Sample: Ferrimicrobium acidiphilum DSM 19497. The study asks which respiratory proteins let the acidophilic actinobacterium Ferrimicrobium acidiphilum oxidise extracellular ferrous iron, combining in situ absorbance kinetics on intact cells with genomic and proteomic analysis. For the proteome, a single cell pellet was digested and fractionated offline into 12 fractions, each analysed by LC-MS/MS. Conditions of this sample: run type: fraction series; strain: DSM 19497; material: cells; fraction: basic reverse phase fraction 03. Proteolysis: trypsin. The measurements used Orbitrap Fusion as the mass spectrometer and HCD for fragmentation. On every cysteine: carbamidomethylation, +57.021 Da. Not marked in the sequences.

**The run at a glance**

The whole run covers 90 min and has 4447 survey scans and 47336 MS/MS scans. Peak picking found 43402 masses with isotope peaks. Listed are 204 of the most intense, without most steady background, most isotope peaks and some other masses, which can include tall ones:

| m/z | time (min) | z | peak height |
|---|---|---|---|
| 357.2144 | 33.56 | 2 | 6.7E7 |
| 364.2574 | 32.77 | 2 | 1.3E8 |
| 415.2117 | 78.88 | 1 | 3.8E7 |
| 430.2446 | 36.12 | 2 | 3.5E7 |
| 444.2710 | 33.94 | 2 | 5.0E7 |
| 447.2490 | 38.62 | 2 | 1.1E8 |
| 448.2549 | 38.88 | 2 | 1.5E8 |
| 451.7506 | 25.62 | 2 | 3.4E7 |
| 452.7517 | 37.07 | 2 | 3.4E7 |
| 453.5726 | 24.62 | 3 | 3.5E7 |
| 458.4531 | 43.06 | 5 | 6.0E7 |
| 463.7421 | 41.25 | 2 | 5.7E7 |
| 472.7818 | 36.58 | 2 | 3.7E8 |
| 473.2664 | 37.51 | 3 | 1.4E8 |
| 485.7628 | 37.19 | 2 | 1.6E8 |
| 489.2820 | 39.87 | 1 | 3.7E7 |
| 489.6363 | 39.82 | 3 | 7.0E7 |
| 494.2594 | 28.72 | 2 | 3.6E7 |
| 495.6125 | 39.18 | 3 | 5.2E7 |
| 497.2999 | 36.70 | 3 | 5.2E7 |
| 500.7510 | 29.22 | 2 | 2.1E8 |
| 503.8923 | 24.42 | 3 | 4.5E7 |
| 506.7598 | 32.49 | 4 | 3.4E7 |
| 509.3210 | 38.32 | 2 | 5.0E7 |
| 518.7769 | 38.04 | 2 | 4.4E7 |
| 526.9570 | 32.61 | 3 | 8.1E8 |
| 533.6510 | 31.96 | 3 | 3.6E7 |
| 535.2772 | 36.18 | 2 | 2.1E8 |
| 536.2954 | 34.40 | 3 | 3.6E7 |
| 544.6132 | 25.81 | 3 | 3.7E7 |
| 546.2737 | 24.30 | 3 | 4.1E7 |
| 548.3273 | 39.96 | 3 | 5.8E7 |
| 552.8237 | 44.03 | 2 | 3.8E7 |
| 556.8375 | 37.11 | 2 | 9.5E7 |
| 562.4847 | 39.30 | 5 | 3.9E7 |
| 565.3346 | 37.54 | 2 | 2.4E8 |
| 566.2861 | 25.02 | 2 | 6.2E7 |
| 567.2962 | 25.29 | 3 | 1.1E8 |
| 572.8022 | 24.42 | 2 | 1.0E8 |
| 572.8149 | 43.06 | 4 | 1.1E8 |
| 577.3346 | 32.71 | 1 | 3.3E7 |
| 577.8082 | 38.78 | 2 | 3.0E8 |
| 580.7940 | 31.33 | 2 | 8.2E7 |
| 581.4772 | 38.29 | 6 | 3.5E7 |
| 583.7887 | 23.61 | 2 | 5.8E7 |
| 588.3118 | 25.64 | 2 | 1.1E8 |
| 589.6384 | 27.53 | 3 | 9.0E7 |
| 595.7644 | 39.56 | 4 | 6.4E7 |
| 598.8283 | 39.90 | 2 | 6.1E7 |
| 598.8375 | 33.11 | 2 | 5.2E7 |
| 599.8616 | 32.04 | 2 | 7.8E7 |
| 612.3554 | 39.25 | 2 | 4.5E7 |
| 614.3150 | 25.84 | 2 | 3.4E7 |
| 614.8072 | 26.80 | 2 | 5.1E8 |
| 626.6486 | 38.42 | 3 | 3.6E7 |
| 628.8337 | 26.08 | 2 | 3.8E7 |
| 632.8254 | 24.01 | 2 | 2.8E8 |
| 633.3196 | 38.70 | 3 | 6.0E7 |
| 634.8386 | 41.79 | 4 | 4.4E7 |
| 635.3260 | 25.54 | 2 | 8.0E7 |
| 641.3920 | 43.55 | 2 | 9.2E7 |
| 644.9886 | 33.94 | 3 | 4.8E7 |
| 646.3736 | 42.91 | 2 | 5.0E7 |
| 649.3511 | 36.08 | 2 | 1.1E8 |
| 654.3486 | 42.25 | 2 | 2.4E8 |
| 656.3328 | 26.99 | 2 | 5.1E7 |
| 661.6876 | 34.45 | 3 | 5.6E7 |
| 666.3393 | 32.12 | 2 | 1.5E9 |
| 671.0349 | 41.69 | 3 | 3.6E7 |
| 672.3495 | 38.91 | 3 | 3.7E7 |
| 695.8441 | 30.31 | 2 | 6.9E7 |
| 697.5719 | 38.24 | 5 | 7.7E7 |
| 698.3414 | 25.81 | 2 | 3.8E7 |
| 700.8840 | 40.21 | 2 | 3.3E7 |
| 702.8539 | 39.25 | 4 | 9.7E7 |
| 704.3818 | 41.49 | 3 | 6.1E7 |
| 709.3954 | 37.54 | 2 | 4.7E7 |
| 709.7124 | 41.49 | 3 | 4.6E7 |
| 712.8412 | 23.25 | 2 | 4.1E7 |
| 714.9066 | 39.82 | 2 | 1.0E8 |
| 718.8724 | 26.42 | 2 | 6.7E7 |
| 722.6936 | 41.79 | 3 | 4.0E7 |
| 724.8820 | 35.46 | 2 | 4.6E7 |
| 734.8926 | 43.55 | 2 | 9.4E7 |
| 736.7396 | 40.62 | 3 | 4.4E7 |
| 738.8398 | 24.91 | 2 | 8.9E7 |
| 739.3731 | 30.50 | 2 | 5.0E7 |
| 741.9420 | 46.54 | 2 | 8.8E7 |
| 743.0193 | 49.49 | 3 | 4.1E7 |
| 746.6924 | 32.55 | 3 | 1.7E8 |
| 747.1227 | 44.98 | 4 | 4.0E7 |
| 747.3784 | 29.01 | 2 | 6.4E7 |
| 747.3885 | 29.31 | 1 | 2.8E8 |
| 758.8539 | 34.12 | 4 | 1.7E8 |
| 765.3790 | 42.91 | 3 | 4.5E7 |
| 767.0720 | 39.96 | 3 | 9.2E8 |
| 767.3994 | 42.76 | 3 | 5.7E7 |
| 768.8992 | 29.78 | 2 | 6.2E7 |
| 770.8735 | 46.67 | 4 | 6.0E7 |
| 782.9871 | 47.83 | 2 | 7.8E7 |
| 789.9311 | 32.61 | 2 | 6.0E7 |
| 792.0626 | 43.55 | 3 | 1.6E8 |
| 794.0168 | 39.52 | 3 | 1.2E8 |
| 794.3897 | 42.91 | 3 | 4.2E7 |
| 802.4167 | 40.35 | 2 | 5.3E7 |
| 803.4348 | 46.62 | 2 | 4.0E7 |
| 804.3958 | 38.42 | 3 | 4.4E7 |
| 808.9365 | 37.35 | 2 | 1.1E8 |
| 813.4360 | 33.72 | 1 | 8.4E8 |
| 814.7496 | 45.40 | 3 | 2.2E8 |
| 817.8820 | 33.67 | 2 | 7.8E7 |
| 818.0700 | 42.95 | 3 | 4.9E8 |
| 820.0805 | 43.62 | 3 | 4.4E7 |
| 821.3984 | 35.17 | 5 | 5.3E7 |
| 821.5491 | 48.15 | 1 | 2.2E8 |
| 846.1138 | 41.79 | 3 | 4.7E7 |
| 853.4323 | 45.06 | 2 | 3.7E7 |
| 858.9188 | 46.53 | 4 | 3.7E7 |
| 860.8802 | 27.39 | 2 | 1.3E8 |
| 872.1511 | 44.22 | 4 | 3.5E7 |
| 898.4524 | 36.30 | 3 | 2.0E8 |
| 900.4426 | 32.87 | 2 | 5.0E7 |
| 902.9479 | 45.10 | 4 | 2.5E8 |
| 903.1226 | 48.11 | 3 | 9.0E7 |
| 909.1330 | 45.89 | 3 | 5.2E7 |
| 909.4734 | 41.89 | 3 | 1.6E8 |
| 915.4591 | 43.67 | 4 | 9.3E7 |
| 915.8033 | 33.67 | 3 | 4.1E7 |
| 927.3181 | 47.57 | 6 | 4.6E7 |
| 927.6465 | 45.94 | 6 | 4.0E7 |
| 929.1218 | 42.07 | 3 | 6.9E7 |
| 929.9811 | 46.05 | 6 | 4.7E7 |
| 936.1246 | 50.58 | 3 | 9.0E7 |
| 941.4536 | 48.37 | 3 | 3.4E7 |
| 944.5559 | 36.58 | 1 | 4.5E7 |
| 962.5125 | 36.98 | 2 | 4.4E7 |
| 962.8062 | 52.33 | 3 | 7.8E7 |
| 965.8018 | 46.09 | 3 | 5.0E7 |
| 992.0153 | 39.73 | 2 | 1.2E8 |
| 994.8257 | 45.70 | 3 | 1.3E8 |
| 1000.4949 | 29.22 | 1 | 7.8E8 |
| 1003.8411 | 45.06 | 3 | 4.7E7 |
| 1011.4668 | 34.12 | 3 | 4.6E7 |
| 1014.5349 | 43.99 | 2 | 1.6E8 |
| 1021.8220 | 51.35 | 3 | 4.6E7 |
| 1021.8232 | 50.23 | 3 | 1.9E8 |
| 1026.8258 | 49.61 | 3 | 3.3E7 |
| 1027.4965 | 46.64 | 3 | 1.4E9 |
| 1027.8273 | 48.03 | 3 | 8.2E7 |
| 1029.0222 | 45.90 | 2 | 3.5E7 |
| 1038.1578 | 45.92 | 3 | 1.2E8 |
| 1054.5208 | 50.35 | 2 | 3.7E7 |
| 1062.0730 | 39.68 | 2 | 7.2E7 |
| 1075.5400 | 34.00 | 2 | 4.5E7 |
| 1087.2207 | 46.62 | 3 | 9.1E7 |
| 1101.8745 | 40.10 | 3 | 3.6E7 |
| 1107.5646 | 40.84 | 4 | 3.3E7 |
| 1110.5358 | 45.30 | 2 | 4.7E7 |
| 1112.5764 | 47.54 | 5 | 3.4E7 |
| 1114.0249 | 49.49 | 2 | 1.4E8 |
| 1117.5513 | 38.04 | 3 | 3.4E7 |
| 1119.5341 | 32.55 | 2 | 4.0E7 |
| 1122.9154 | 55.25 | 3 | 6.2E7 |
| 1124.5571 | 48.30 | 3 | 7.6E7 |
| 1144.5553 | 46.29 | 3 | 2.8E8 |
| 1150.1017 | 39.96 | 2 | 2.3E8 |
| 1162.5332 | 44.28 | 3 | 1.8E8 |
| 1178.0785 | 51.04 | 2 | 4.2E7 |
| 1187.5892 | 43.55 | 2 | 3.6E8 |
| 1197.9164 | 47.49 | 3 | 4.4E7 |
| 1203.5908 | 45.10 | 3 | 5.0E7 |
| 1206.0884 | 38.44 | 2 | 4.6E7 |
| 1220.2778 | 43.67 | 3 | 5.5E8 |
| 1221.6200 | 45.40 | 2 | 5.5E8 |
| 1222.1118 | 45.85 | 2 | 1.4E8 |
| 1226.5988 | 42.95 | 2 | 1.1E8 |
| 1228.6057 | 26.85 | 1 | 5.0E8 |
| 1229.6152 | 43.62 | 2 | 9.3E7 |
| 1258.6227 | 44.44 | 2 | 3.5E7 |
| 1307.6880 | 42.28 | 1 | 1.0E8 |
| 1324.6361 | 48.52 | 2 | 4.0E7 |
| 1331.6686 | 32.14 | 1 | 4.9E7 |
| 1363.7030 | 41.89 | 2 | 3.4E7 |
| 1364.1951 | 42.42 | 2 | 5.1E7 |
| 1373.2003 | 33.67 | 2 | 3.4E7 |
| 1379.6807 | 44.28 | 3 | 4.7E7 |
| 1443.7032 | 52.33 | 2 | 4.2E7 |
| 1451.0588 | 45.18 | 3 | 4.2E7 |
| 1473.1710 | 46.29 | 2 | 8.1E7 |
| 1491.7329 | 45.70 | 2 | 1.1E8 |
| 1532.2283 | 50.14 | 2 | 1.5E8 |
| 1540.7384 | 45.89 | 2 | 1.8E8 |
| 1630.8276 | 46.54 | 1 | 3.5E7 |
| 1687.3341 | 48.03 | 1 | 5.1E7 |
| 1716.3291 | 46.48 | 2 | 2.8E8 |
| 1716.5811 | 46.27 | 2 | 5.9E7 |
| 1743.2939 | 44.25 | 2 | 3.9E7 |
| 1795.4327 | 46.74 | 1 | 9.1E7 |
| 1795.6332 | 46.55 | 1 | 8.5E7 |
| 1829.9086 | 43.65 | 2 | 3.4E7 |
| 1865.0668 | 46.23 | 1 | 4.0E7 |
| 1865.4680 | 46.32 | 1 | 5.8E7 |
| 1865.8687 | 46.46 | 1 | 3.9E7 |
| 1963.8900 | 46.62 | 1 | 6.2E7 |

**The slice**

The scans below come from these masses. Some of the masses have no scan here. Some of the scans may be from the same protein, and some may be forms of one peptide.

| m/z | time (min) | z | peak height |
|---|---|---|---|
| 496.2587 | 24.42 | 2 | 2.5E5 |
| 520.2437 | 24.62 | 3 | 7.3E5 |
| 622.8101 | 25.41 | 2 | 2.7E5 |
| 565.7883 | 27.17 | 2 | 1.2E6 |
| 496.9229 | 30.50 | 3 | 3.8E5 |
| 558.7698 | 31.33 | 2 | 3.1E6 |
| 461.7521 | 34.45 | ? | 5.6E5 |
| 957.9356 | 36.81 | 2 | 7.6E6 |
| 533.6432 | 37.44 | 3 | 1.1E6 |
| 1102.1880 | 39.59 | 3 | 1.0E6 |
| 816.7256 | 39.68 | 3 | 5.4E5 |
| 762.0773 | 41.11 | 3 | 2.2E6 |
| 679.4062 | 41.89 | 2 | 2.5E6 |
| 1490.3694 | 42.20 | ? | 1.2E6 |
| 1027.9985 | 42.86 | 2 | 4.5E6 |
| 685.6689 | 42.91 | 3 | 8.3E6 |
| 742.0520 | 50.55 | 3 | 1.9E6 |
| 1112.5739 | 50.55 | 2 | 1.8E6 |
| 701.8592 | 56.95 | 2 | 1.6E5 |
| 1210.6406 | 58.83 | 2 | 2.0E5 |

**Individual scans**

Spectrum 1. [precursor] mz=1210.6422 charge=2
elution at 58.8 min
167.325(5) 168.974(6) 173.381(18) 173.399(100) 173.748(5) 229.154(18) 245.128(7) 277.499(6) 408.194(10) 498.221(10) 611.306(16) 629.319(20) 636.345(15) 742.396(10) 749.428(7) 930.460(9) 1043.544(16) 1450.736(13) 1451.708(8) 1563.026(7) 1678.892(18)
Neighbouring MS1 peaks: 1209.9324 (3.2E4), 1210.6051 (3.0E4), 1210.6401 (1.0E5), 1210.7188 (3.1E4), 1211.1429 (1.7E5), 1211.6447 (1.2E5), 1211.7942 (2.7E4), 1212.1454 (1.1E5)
Fragment assignments:
- y2 +PL, 229.154
- y5 +PFY, 636.345
- y6 +L, 749.428
- y16, 1678.892
- b6, 629.319
- b7 +I, 742.396
- b5-H2O, 498.221
- b6-H2O, 611.306
- internal PFY, 408.194
Top candidate: SVEAELIPAASNYGVGILPFYPL, possible, 60%

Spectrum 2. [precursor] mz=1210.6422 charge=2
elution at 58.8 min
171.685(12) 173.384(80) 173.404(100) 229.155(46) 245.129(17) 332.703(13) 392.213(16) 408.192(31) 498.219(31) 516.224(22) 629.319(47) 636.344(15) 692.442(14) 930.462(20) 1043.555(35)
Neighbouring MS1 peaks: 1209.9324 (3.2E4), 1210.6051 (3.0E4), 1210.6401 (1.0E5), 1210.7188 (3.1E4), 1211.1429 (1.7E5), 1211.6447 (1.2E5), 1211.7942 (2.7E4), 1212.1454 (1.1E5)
Fragment assignments:
- y2 +PL, 229.155
- y3 +Y, 392.213
- y5 +PF, 636.344
- b5, 516.224
- b6 +L, 629.319
- b5-H2O, 498.219
- internal PFY, 408.192
Top candidate: SVEAELIPAASNYGVGILPFYPL, possible, 60%

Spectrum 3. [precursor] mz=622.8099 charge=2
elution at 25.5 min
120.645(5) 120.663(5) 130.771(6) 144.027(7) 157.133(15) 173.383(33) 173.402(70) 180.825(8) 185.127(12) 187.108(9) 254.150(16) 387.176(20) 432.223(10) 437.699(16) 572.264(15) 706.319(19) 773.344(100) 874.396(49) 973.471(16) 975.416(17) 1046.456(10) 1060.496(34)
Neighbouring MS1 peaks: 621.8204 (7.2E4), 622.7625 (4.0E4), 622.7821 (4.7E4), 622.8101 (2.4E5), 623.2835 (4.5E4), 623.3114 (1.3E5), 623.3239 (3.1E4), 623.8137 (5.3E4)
Fragment assignments:
- y4, 432.223
- y7 +PED, 773.344
- y7++, 387.176
- y8 +T, 874.396
- y8++, 437.699
- y9 +V, 973.471
- y10 +S, 1060.496
- b2 +AL, 185.127
- b3-H2O, 254.150
- a2, 157.133
- internal SV, 187.108
Top candidate: ALSVTPEDAEGR, probable, 90%

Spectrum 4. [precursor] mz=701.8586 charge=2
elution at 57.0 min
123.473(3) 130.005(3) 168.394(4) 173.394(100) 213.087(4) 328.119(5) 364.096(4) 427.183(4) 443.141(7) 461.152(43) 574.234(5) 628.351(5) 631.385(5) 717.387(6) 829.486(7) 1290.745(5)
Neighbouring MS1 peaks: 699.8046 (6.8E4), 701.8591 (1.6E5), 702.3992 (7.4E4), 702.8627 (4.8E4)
Fragment assignments:
- y3 +DDD, 364.096
- y4 +P, 461.152
- y5 +L, 574.234
- b7, 829.486
- y4-H2O, 443.141
Top candidate: FLDLLNLLPDDD, probable, 90%

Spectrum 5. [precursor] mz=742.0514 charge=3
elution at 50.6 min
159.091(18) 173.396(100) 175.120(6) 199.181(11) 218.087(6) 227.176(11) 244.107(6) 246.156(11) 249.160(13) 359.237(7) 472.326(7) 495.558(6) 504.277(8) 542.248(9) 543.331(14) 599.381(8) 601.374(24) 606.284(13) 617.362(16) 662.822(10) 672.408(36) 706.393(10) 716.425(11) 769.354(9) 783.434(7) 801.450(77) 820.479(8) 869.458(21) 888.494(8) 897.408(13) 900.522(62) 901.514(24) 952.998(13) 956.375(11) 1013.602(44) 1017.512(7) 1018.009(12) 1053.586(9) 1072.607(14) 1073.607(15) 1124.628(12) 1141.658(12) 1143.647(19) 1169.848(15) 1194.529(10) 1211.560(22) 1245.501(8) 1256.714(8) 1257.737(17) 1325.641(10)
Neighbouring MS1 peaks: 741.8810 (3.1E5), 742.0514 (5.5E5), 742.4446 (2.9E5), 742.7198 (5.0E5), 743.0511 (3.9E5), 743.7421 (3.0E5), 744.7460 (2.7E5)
Fragment assignments:
- y1 +R, 175.120
- y2 +A, 246.156
- y3 +L, 359.237
- y4 +L, 472.326
- y5 +E, 601.374
- y6 +A, 672.408
- y7 +E, 801.450
- y8 +V, 900.522
- y9 +L, 1013.602
- y10 +Q, 1141.658
- b7, 769.354
- b9 +AG, 897.408
- b11 +WQ, 1211.560
- y7-H2O, 783.434
- y10-NH3, 1124.628
- b11-NH3, 1194.529
- a2, 249.160
- internal LL-CO, 199.181
- internal LL, 227.176
- internal GW, 244.107
- W immonium, 159.091
Top candidate: YIGSSNFAGWQLVEAELLAR, confident, 99%
Looks chimeric with: SDVAM(ox)YDSAFAALYYPWIK (3+), giving y4 543.331, y5 706.393, y6 869.458, b9 956.375, y8 1053.586

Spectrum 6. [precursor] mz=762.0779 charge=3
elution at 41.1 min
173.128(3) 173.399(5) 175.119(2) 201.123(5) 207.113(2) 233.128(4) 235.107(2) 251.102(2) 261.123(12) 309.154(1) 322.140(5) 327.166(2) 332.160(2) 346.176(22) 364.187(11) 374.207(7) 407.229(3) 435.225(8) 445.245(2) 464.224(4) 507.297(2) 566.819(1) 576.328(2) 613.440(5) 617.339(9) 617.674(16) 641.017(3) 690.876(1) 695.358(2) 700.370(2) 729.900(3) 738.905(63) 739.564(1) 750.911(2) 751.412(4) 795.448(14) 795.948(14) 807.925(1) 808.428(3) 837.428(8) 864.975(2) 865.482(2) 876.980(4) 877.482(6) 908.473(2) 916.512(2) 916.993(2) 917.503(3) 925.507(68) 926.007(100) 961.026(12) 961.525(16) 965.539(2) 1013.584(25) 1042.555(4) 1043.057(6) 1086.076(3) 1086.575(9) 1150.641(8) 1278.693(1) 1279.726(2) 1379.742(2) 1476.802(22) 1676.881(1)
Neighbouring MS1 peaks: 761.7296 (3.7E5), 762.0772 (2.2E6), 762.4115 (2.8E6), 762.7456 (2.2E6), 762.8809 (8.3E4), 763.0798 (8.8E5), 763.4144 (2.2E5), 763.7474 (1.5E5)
Fragment assignments:
- y1 +R, 175.119
- y5, 613.440
- y9, 1013.584
- y9++, 507.297
- y10 +H, 1150.641
- y11 +Q, 1278.693
- y12 +T, 1379.742
- y13 +P, 1476.802
- y13++, 738.905
- y14++ +I, 795.448
- y15++ +Y, 876.980
- y16++ +P, 925.507
- y17++ +A, 961.026
- y17+++, 641.017
- y18++ +Y, 1042.555
- y19++ +S, 1086.076
- b2 +IS, 201.123
- b3 +Y, 364.187
- b4 +A, 435.225
- b7 +PYI, 808.428
- y10-H2O++, 566.819
- y13-H2O++, 729.900
- y16-NH3++, 916.993
- b3-H2O, 346.176
- a2, 173.128
- a4, 407.229
- internal YA-CO, 207.113
- internal PY-CO, 233.128
- internal YA, 235.107
- internal SY, 251.102
- internal PY, 261.123
- internal PTQ-H2O, 309.154
- internal SYA, 322.140
- internal PTQ, 327.166
- internal YAP, 332.160
- internal PYI, 374.207
- internal APYI, 445.245
- internal PTQH, 464.224
- internal PYIPTQ, 700.370
- y14++ isotope, 795.948
- y15++ isotope, 877.482
- y16++ isotope, 926.007
- y17++ isotope, 961.525
- y18++ isotope, 1043.057
Top candidate: ISYAPYIPTQHPGMDLVIIR, confident, 99%

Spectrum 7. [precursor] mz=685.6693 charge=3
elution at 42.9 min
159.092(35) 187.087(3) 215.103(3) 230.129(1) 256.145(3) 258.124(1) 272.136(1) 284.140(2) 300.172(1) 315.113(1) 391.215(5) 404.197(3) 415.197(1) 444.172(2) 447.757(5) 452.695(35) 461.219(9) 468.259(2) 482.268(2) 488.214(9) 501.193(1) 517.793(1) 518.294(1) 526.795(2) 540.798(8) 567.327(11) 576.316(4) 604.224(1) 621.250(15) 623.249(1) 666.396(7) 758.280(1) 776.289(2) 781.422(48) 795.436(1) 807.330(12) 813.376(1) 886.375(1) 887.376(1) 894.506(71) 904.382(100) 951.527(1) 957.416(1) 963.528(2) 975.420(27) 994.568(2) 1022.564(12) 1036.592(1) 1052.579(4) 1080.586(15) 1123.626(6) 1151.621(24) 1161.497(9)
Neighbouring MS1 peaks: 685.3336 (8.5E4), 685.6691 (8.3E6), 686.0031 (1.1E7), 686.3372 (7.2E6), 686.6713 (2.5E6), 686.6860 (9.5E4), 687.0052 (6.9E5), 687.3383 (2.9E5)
Fragment assignments:
- y3 +PCK, 404.197
- y4 +G, 461.219
- y5 +C, 621.250
- y6 +W, 807.330
- y7 +P, 904.382
- y7++, 452.695
- y8 +A, 975.420
- y8++, 488.214
- y9 +W, 1161.497
- b2 +DR, 272.136
- b4 +PV, 468.259
- b5 +V, 567.327
- b6 +V, 666.396
- b7 +D, 781.422
- b7++, 391.215
- b8 +L, 894.506
- b8++, 447.757
- b9 +W, 1080.586
- b9++, 540.798
- b10 +A, 1151.621
- b10++, 576.316
- y5-NH3, 604.224
- a10, 1123.626
- internal VD, 215.103
- internal WA-CO, 230.129
- internal PW-CO, 256.145
- internal WA, 258.124
- internal PW, 284.140
- internal LW, 300.172
- internal CGP, 315.113
- internal DLW, 415.197
- internal PWC, 444.172
- internal PWCG, 501.193
- internal PWCGPC, 758.280
- W immonium, 159.092
Top candidate: DRPVVVDLWAPWCGPCK, confident, 99%

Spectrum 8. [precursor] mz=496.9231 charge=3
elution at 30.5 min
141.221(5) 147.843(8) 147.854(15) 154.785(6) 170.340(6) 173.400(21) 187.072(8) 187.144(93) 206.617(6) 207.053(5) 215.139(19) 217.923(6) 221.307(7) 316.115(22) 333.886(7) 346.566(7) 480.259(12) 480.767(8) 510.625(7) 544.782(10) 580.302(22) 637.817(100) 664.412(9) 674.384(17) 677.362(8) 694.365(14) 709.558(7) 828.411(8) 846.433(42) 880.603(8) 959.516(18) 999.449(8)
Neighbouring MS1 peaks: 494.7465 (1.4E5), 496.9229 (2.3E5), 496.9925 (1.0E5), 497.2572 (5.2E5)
Fragment assignments: -
Top candidate: not identified

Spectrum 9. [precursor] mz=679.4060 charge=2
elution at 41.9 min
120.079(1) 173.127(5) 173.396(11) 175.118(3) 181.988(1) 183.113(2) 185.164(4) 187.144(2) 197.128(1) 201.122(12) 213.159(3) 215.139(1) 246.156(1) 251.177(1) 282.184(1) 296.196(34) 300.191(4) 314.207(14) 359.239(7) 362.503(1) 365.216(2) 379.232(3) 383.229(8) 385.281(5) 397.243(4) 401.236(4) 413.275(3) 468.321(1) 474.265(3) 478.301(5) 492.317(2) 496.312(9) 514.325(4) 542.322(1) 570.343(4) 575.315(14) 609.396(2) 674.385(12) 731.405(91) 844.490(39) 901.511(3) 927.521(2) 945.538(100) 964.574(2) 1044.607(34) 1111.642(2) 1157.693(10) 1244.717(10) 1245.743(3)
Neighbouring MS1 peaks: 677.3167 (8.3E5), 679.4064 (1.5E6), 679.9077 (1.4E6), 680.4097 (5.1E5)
Fragment assignments:
- y1 +R, 175.118
- y2 +A, 246.156
- y3 +L, 359.239
- y4 +D, 474.265
- y5 +T, 575.315
- y6 +V, 674.385
- y7 +G, 731.405
- y8 +L, 844.490
- y9 +T, 945.538
- y10 +V, 1044.607
- y11 +L, 1157.693
- y12 +S, 1244.717
- b2 +IS, 201.122
- b3 +L, 314.207
- b4 +V, 413.275
- b5 +T, 514.325
- y9-H2O, 927.521
- y11-H2O++, 570.343
- b2-H2O, 183.113
- b3-H2O, 296.196
- b5-H2O, 496.312
- b6-H2O, 609.396
- a2, 173.127
- a4, 385.281
- internal LV-CO, 185.164
- internal TL-CO, 187.144
- internal TL-H2O, 197.128
- internal LV, 213.159
- internal TL, 215.139
- internal SLV-H2O, 282.184
- internal SLV, 300.191
Top candidate: ISLVTLGVTDLAR, confident, 99%

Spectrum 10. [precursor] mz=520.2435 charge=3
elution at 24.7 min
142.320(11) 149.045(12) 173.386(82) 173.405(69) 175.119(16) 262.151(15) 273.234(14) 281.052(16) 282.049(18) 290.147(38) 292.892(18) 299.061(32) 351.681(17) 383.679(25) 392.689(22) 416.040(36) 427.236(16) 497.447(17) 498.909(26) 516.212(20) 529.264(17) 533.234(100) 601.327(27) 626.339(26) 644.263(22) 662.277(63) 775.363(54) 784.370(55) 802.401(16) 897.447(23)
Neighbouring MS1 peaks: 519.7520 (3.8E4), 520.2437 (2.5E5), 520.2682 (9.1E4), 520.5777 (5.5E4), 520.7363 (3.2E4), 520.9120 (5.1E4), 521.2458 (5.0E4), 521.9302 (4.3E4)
Fragment assignments:
- y1 +R, 175.119
- y2 +D, 290.147
- y4 +QD, 533.234
- y5 +E, 662.277
- y6 +L, 775.363
- b7, 784.370
- b7++, 392.689
- b8 +L, 897.447
- y4-NH3, 516.212
- y5-H2O, 644.263
- b7-H2O++, 383.679
- precursor-CH4SO+++, 498.909
Top candidate: LGHEVTM(ox)LEQDDR, probable, 90%

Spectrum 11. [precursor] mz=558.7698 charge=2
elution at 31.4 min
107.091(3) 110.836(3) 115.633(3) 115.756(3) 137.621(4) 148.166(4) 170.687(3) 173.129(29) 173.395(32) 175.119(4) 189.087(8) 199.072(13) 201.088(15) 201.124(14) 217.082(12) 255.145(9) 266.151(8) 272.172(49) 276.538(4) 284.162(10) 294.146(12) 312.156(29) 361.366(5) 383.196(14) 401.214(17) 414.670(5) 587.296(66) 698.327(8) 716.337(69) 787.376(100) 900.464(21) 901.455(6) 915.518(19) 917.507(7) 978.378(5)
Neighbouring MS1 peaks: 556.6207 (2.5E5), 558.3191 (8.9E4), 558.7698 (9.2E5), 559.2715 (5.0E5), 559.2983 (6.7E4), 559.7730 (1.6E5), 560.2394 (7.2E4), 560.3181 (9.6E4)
Fragment assignments:
- y1 +R, 175.119
- y2 +P, 272.172
- y3 +E, 401.214
- y4 +W, 587.296
- y4++, 294.146
- y6 +AQ(deam), 787.376
- y7 +I, 900.464
- b2 +ES, 217.082
- b6, 716.337
- y2-NH3, 255.145
- b2-H2O, 199.072
- b3-H2O, 312.156
- b4-H2O, 383.196
- b6-H2O, 698.327
- a2, 189.087
- internal SI-CO, 173.129
- internal AQ(deam), 201.088
- internal SI, 201.124
Top candidate: ESIAQ(deam)WEPR, confident, 99%

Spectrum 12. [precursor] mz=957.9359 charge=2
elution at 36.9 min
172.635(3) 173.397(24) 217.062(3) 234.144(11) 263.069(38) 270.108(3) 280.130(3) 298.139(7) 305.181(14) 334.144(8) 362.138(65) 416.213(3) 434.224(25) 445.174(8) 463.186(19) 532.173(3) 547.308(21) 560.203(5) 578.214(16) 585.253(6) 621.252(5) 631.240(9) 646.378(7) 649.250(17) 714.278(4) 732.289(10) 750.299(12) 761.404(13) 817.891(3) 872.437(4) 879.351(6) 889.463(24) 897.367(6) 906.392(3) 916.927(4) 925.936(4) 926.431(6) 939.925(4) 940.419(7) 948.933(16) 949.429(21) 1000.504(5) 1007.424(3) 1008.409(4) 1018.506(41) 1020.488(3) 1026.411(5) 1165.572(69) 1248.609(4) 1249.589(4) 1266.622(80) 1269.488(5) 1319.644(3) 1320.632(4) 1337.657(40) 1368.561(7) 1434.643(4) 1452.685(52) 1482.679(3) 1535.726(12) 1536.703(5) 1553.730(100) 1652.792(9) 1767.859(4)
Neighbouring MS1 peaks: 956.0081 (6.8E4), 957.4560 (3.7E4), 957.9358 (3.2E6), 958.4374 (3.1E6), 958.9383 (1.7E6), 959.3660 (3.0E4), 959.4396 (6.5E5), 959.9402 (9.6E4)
Fragment assignments:
- y2 +SK, 234.144
- y3 +A, 305.181
- y4 +E, 434.224
- y5 +I, 547.308
- y6 +V, 646.378
- y7 +D, 761.404
- y8 +Q, 889.463
- y9 +E, 1018.506
- y10 +F, 1165.572
- y11 +T, 1266.622
- y12 +A, 1337.657
- y13 +D, 1452.685
- y14 +T, 1553.730
- y15 +V, 1652.792
- b2 +M(ox)D, 263.069
- b3 +V, 362.138
- b4 +T, 463.186
- b5 +D, 578.214
- b6 +A, 649.250
- b7 +T, 750.299
- b8 +F, 897.367
- b9 +E, 1026.411
- b11 +QD, 1269.488
- b12 +V, 1368.561
- y4-H2O, 416.213
- y8-NH3, 872.437
- y11-H2O, 1248.609
- y11-NH3, 1249.589
- y12-H2O, 1319.644
- y12-NH3, 1320.632
- y14-H2O, 1535.726
- y14-NH3, 1536.703
- y15-H2O++, 817.891
- b3-CH4SO, 298.139
- b4-H2O, 445.174
- b5-H2O, 560.203
- b6-CH4SO, 585.253
- b6-H2O, 631.240
- b7-H2O, 732.289
- b8-H2O, 879.351
- a3, 334.144
- a6, 621.252
- precursor-CH4SO++, 925.936
- precursor-H2O++, 948.933
- precursor-NH3++, 949.429
- precursor-CH4SO++ isotope, 926.431
Top candidate: M(ox)DVTDATFEQDVIEASK, confident, 99%

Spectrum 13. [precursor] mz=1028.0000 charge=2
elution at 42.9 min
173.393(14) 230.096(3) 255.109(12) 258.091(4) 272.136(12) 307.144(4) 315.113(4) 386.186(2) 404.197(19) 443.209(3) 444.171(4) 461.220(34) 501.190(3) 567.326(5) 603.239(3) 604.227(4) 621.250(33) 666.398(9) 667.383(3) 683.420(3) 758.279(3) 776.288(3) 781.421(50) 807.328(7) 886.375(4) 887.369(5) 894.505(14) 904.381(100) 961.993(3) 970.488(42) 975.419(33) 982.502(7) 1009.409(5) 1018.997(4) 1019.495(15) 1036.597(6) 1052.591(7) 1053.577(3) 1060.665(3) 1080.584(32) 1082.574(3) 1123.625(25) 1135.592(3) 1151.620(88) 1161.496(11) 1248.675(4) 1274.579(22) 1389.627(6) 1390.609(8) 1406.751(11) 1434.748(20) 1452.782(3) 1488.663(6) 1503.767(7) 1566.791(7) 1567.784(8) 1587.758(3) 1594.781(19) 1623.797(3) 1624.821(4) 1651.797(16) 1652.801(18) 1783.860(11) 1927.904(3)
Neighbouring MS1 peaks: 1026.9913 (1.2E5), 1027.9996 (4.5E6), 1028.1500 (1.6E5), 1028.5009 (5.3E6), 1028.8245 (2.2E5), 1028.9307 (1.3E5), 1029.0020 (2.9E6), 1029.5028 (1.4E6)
Same neutral mass as scan 7, in a different charge state and at about the same time. Shared peaks include that scan's b10, y3, y4, y5, y6, y7, y8 and y9.
Fragment assignments:
- y2 +CK, 307.144
- y3 +P, 404.197
- y4 +G, 461.220
- y5 +C, 621.250
- y6 +W, 807.328
- y7 +P, 904.381
- y8 +A, 975.419
- y9 +W, 1161.496
- y10 +L, 1274.579
- y12 +VD, 1488.663
- y13 +V, 1587.758
- y15 +PV, 1783.860
- y16++ +R, 970.488
- b2 +DR, 272.136
- b5 +PVV, 567.326
- b6 +V, 666.398
- b7 +D, 781.421
- b8 +L, 894.505
- b9 +W, 1080.584
- b10 +A, 1151.620
- b11 +P, 1248.675
- b12 +W, 1434.748
- b13 +C, 1594.781
- b14 +G, 1651.797
- y3-H2O, 386.186
- y4-H2O, 443.209
- y5-NH3, 604.227
- b2-NH3, 255.109
- a9, 1052.591
- a10, 1123.625
- a12, 1406.751
- a13, 1566.791
- precursor-H2O++, 1018.997
- precursor-NH3++, 1019.495
- internal PC-CO, 230.096
- internal PC, 258.091
- internal CGP, 315.113
- internal PWC, 444.171
- internal PWCG, 501.190
- internal PWCGPC, 758.279
- a13 isotope, 1567.784
- b14 isotope, 1652.801
Top candidate: DRPVVVDLWAPWCGPCK, confident, 99%

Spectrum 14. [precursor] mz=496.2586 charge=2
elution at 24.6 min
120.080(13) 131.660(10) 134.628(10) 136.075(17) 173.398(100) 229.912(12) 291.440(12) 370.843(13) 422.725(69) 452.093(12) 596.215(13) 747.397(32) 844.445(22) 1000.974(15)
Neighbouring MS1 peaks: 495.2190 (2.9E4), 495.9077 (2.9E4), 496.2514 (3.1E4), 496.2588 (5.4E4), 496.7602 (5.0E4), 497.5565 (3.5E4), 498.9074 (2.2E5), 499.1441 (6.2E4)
Fragment assignments:
- y7, 747.397
- y8 +P, 844.445
- y8++, 422.725
- F immonium, 120.080
Top candidate: FPETAEVAK, probable, 90%

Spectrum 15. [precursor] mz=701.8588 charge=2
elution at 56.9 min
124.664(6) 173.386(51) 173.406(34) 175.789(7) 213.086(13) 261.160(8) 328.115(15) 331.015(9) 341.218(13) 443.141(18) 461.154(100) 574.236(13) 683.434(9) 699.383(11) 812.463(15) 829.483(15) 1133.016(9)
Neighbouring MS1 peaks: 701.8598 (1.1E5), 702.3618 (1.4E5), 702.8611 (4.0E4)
Same precursor as scan 4 and at about the same time. Recurring here: scan 4's b7, y4 and y5.
Fragment assignments:
- y4, 461.154
- y5 +L, 574.236
- b2 +FL, 261.160
- b7, 829.483
- y4-H2O, 443.141
- b6-NH3, 699.383
- b7-NH3, 812.463
- internal PD, 213.086
- internal PDD, 328.115
- internal LLN, 341.218
Top candidate: FLDLLNLLPDDD, probable, 90%

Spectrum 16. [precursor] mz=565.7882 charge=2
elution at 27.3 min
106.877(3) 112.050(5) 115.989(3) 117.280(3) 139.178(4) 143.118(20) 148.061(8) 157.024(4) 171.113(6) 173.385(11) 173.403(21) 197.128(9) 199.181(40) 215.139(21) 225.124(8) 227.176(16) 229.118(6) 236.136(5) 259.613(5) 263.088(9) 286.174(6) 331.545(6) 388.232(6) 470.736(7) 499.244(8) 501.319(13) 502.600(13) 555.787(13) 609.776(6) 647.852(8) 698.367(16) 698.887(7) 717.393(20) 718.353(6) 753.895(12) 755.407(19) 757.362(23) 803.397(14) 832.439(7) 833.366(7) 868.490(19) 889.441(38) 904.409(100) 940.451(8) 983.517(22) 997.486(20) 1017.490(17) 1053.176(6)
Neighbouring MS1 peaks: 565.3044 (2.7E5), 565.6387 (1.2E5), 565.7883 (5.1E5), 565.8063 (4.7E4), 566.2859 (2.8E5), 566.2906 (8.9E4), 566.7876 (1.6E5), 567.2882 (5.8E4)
Fragment assignments:
- y1 +E, 148.061
- y2 +D, 263.088
- y7, 833.366
- y8 +A, 904.409
- y9 +L, 1017.490
- b2 +LL, 227.176
- b7, 755.407
- b8 +L, 868.490
- b9 +D, 983.517
- a2, 199.181
Top candidate: LLADRGELDE, confident, 99%

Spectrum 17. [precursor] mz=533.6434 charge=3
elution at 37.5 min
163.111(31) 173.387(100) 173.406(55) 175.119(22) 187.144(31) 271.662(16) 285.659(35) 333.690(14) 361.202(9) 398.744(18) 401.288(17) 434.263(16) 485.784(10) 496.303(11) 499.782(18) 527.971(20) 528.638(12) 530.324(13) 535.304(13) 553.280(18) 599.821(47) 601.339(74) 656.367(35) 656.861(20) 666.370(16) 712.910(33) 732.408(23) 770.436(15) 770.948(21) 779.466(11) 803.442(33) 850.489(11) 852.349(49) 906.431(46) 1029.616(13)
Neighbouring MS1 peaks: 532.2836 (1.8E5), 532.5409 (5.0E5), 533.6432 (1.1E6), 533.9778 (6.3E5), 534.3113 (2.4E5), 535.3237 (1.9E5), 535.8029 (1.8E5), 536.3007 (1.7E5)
Fragment assignments:
- y1 +R, 175.119
- y3 +LL, 401.288
- y4 +E, 530.324
- y6 +MA, 732.408
- y7 +A, 803.442
- y9 +LI, 1029.616
- b4++, 285.659
- b6++ +LI, 398.744
- b7++ +A, 434.263
- b8++ +M, 499.782
- b9++ +A, 535.304
- b10++ +E, 599.821
- b11++ +L, 656.367
- b12++ +L, 712.910
- b4-NH3, 553.280
- b5-NH3, 666.370
- b5-NH3++, 333.690
- b6-NH3, 779.466
- b7-NH3, 850.489
- precursor-NH3+++, 527.971
Top candidate: RRQELIAMAELLR, confident, 99%

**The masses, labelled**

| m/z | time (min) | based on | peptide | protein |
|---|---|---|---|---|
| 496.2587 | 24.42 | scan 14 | FPETAEVAK | trxA1 |
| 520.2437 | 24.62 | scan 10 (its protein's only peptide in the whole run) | LGHEVTM(ox)LEQDDR | hemY (rests on one peptide) |
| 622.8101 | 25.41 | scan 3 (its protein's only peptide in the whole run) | ALSVTPEDAEGR | carD (rests on one peptide) |
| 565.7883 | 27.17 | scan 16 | LLADRGELDE | trxA1 |
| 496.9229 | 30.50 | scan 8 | unknown | - |
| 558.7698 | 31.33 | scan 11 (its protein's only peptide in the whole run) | ESIAQ(deam)WEPR | 25-like lysozyme (A0A0D8FVT8) (rests on one peptide) |
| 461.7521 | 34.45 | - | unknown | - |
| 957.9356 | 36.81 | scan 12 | M(ox)DVTDATFEQDVIEASK | trxA1 |
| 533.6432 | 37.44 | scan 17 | RRQELIAMAELLR | glmS |
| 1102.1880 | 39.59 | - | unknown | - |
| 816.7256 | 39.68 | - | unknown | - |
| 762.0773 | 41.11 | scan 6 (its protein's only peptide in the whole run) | ISYAPYIPTQHPGMDLVIIR | icd1 (rests on one peptide) |
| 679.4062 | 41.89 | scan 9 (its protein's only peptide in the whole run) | ISLVTLGVTDLAR | Glyoxalase-like domain protein (A0A0D8FPN3) (rests on one peptide) |
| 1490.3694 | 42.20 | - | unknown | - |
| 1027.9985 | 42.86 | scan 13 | DRPVVVDLWAPWCGPCK | trxA1 |
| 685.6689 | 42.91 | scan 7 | DRPVVVDLWAPWCGPCK | trxA1 |
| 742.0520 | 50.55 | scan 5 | YIGSSNFAGWQLVEAELLAR | gpr2 |
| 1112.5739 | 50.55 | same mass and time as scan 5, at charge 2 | YIGSSNFAGWQLVEAELLAR | gpr2 |
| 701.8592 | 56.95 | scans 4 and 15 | FLDLLNLLPDDD | trxA1 |
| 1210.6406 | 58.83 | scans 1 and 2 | SVEAELIPAASNYGVGILPFYPL (uncertain) | gpr2, if the peptide is right |

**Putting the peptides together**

- Scans 4, 7, 12, 13, 14, 15 and 16: 5 peptides of Thioredoxin (trxA1, A0A0D8FWZ9). These scans cover residues 3-36, 145-154, 162-170 and 211-222 of its 237 residues.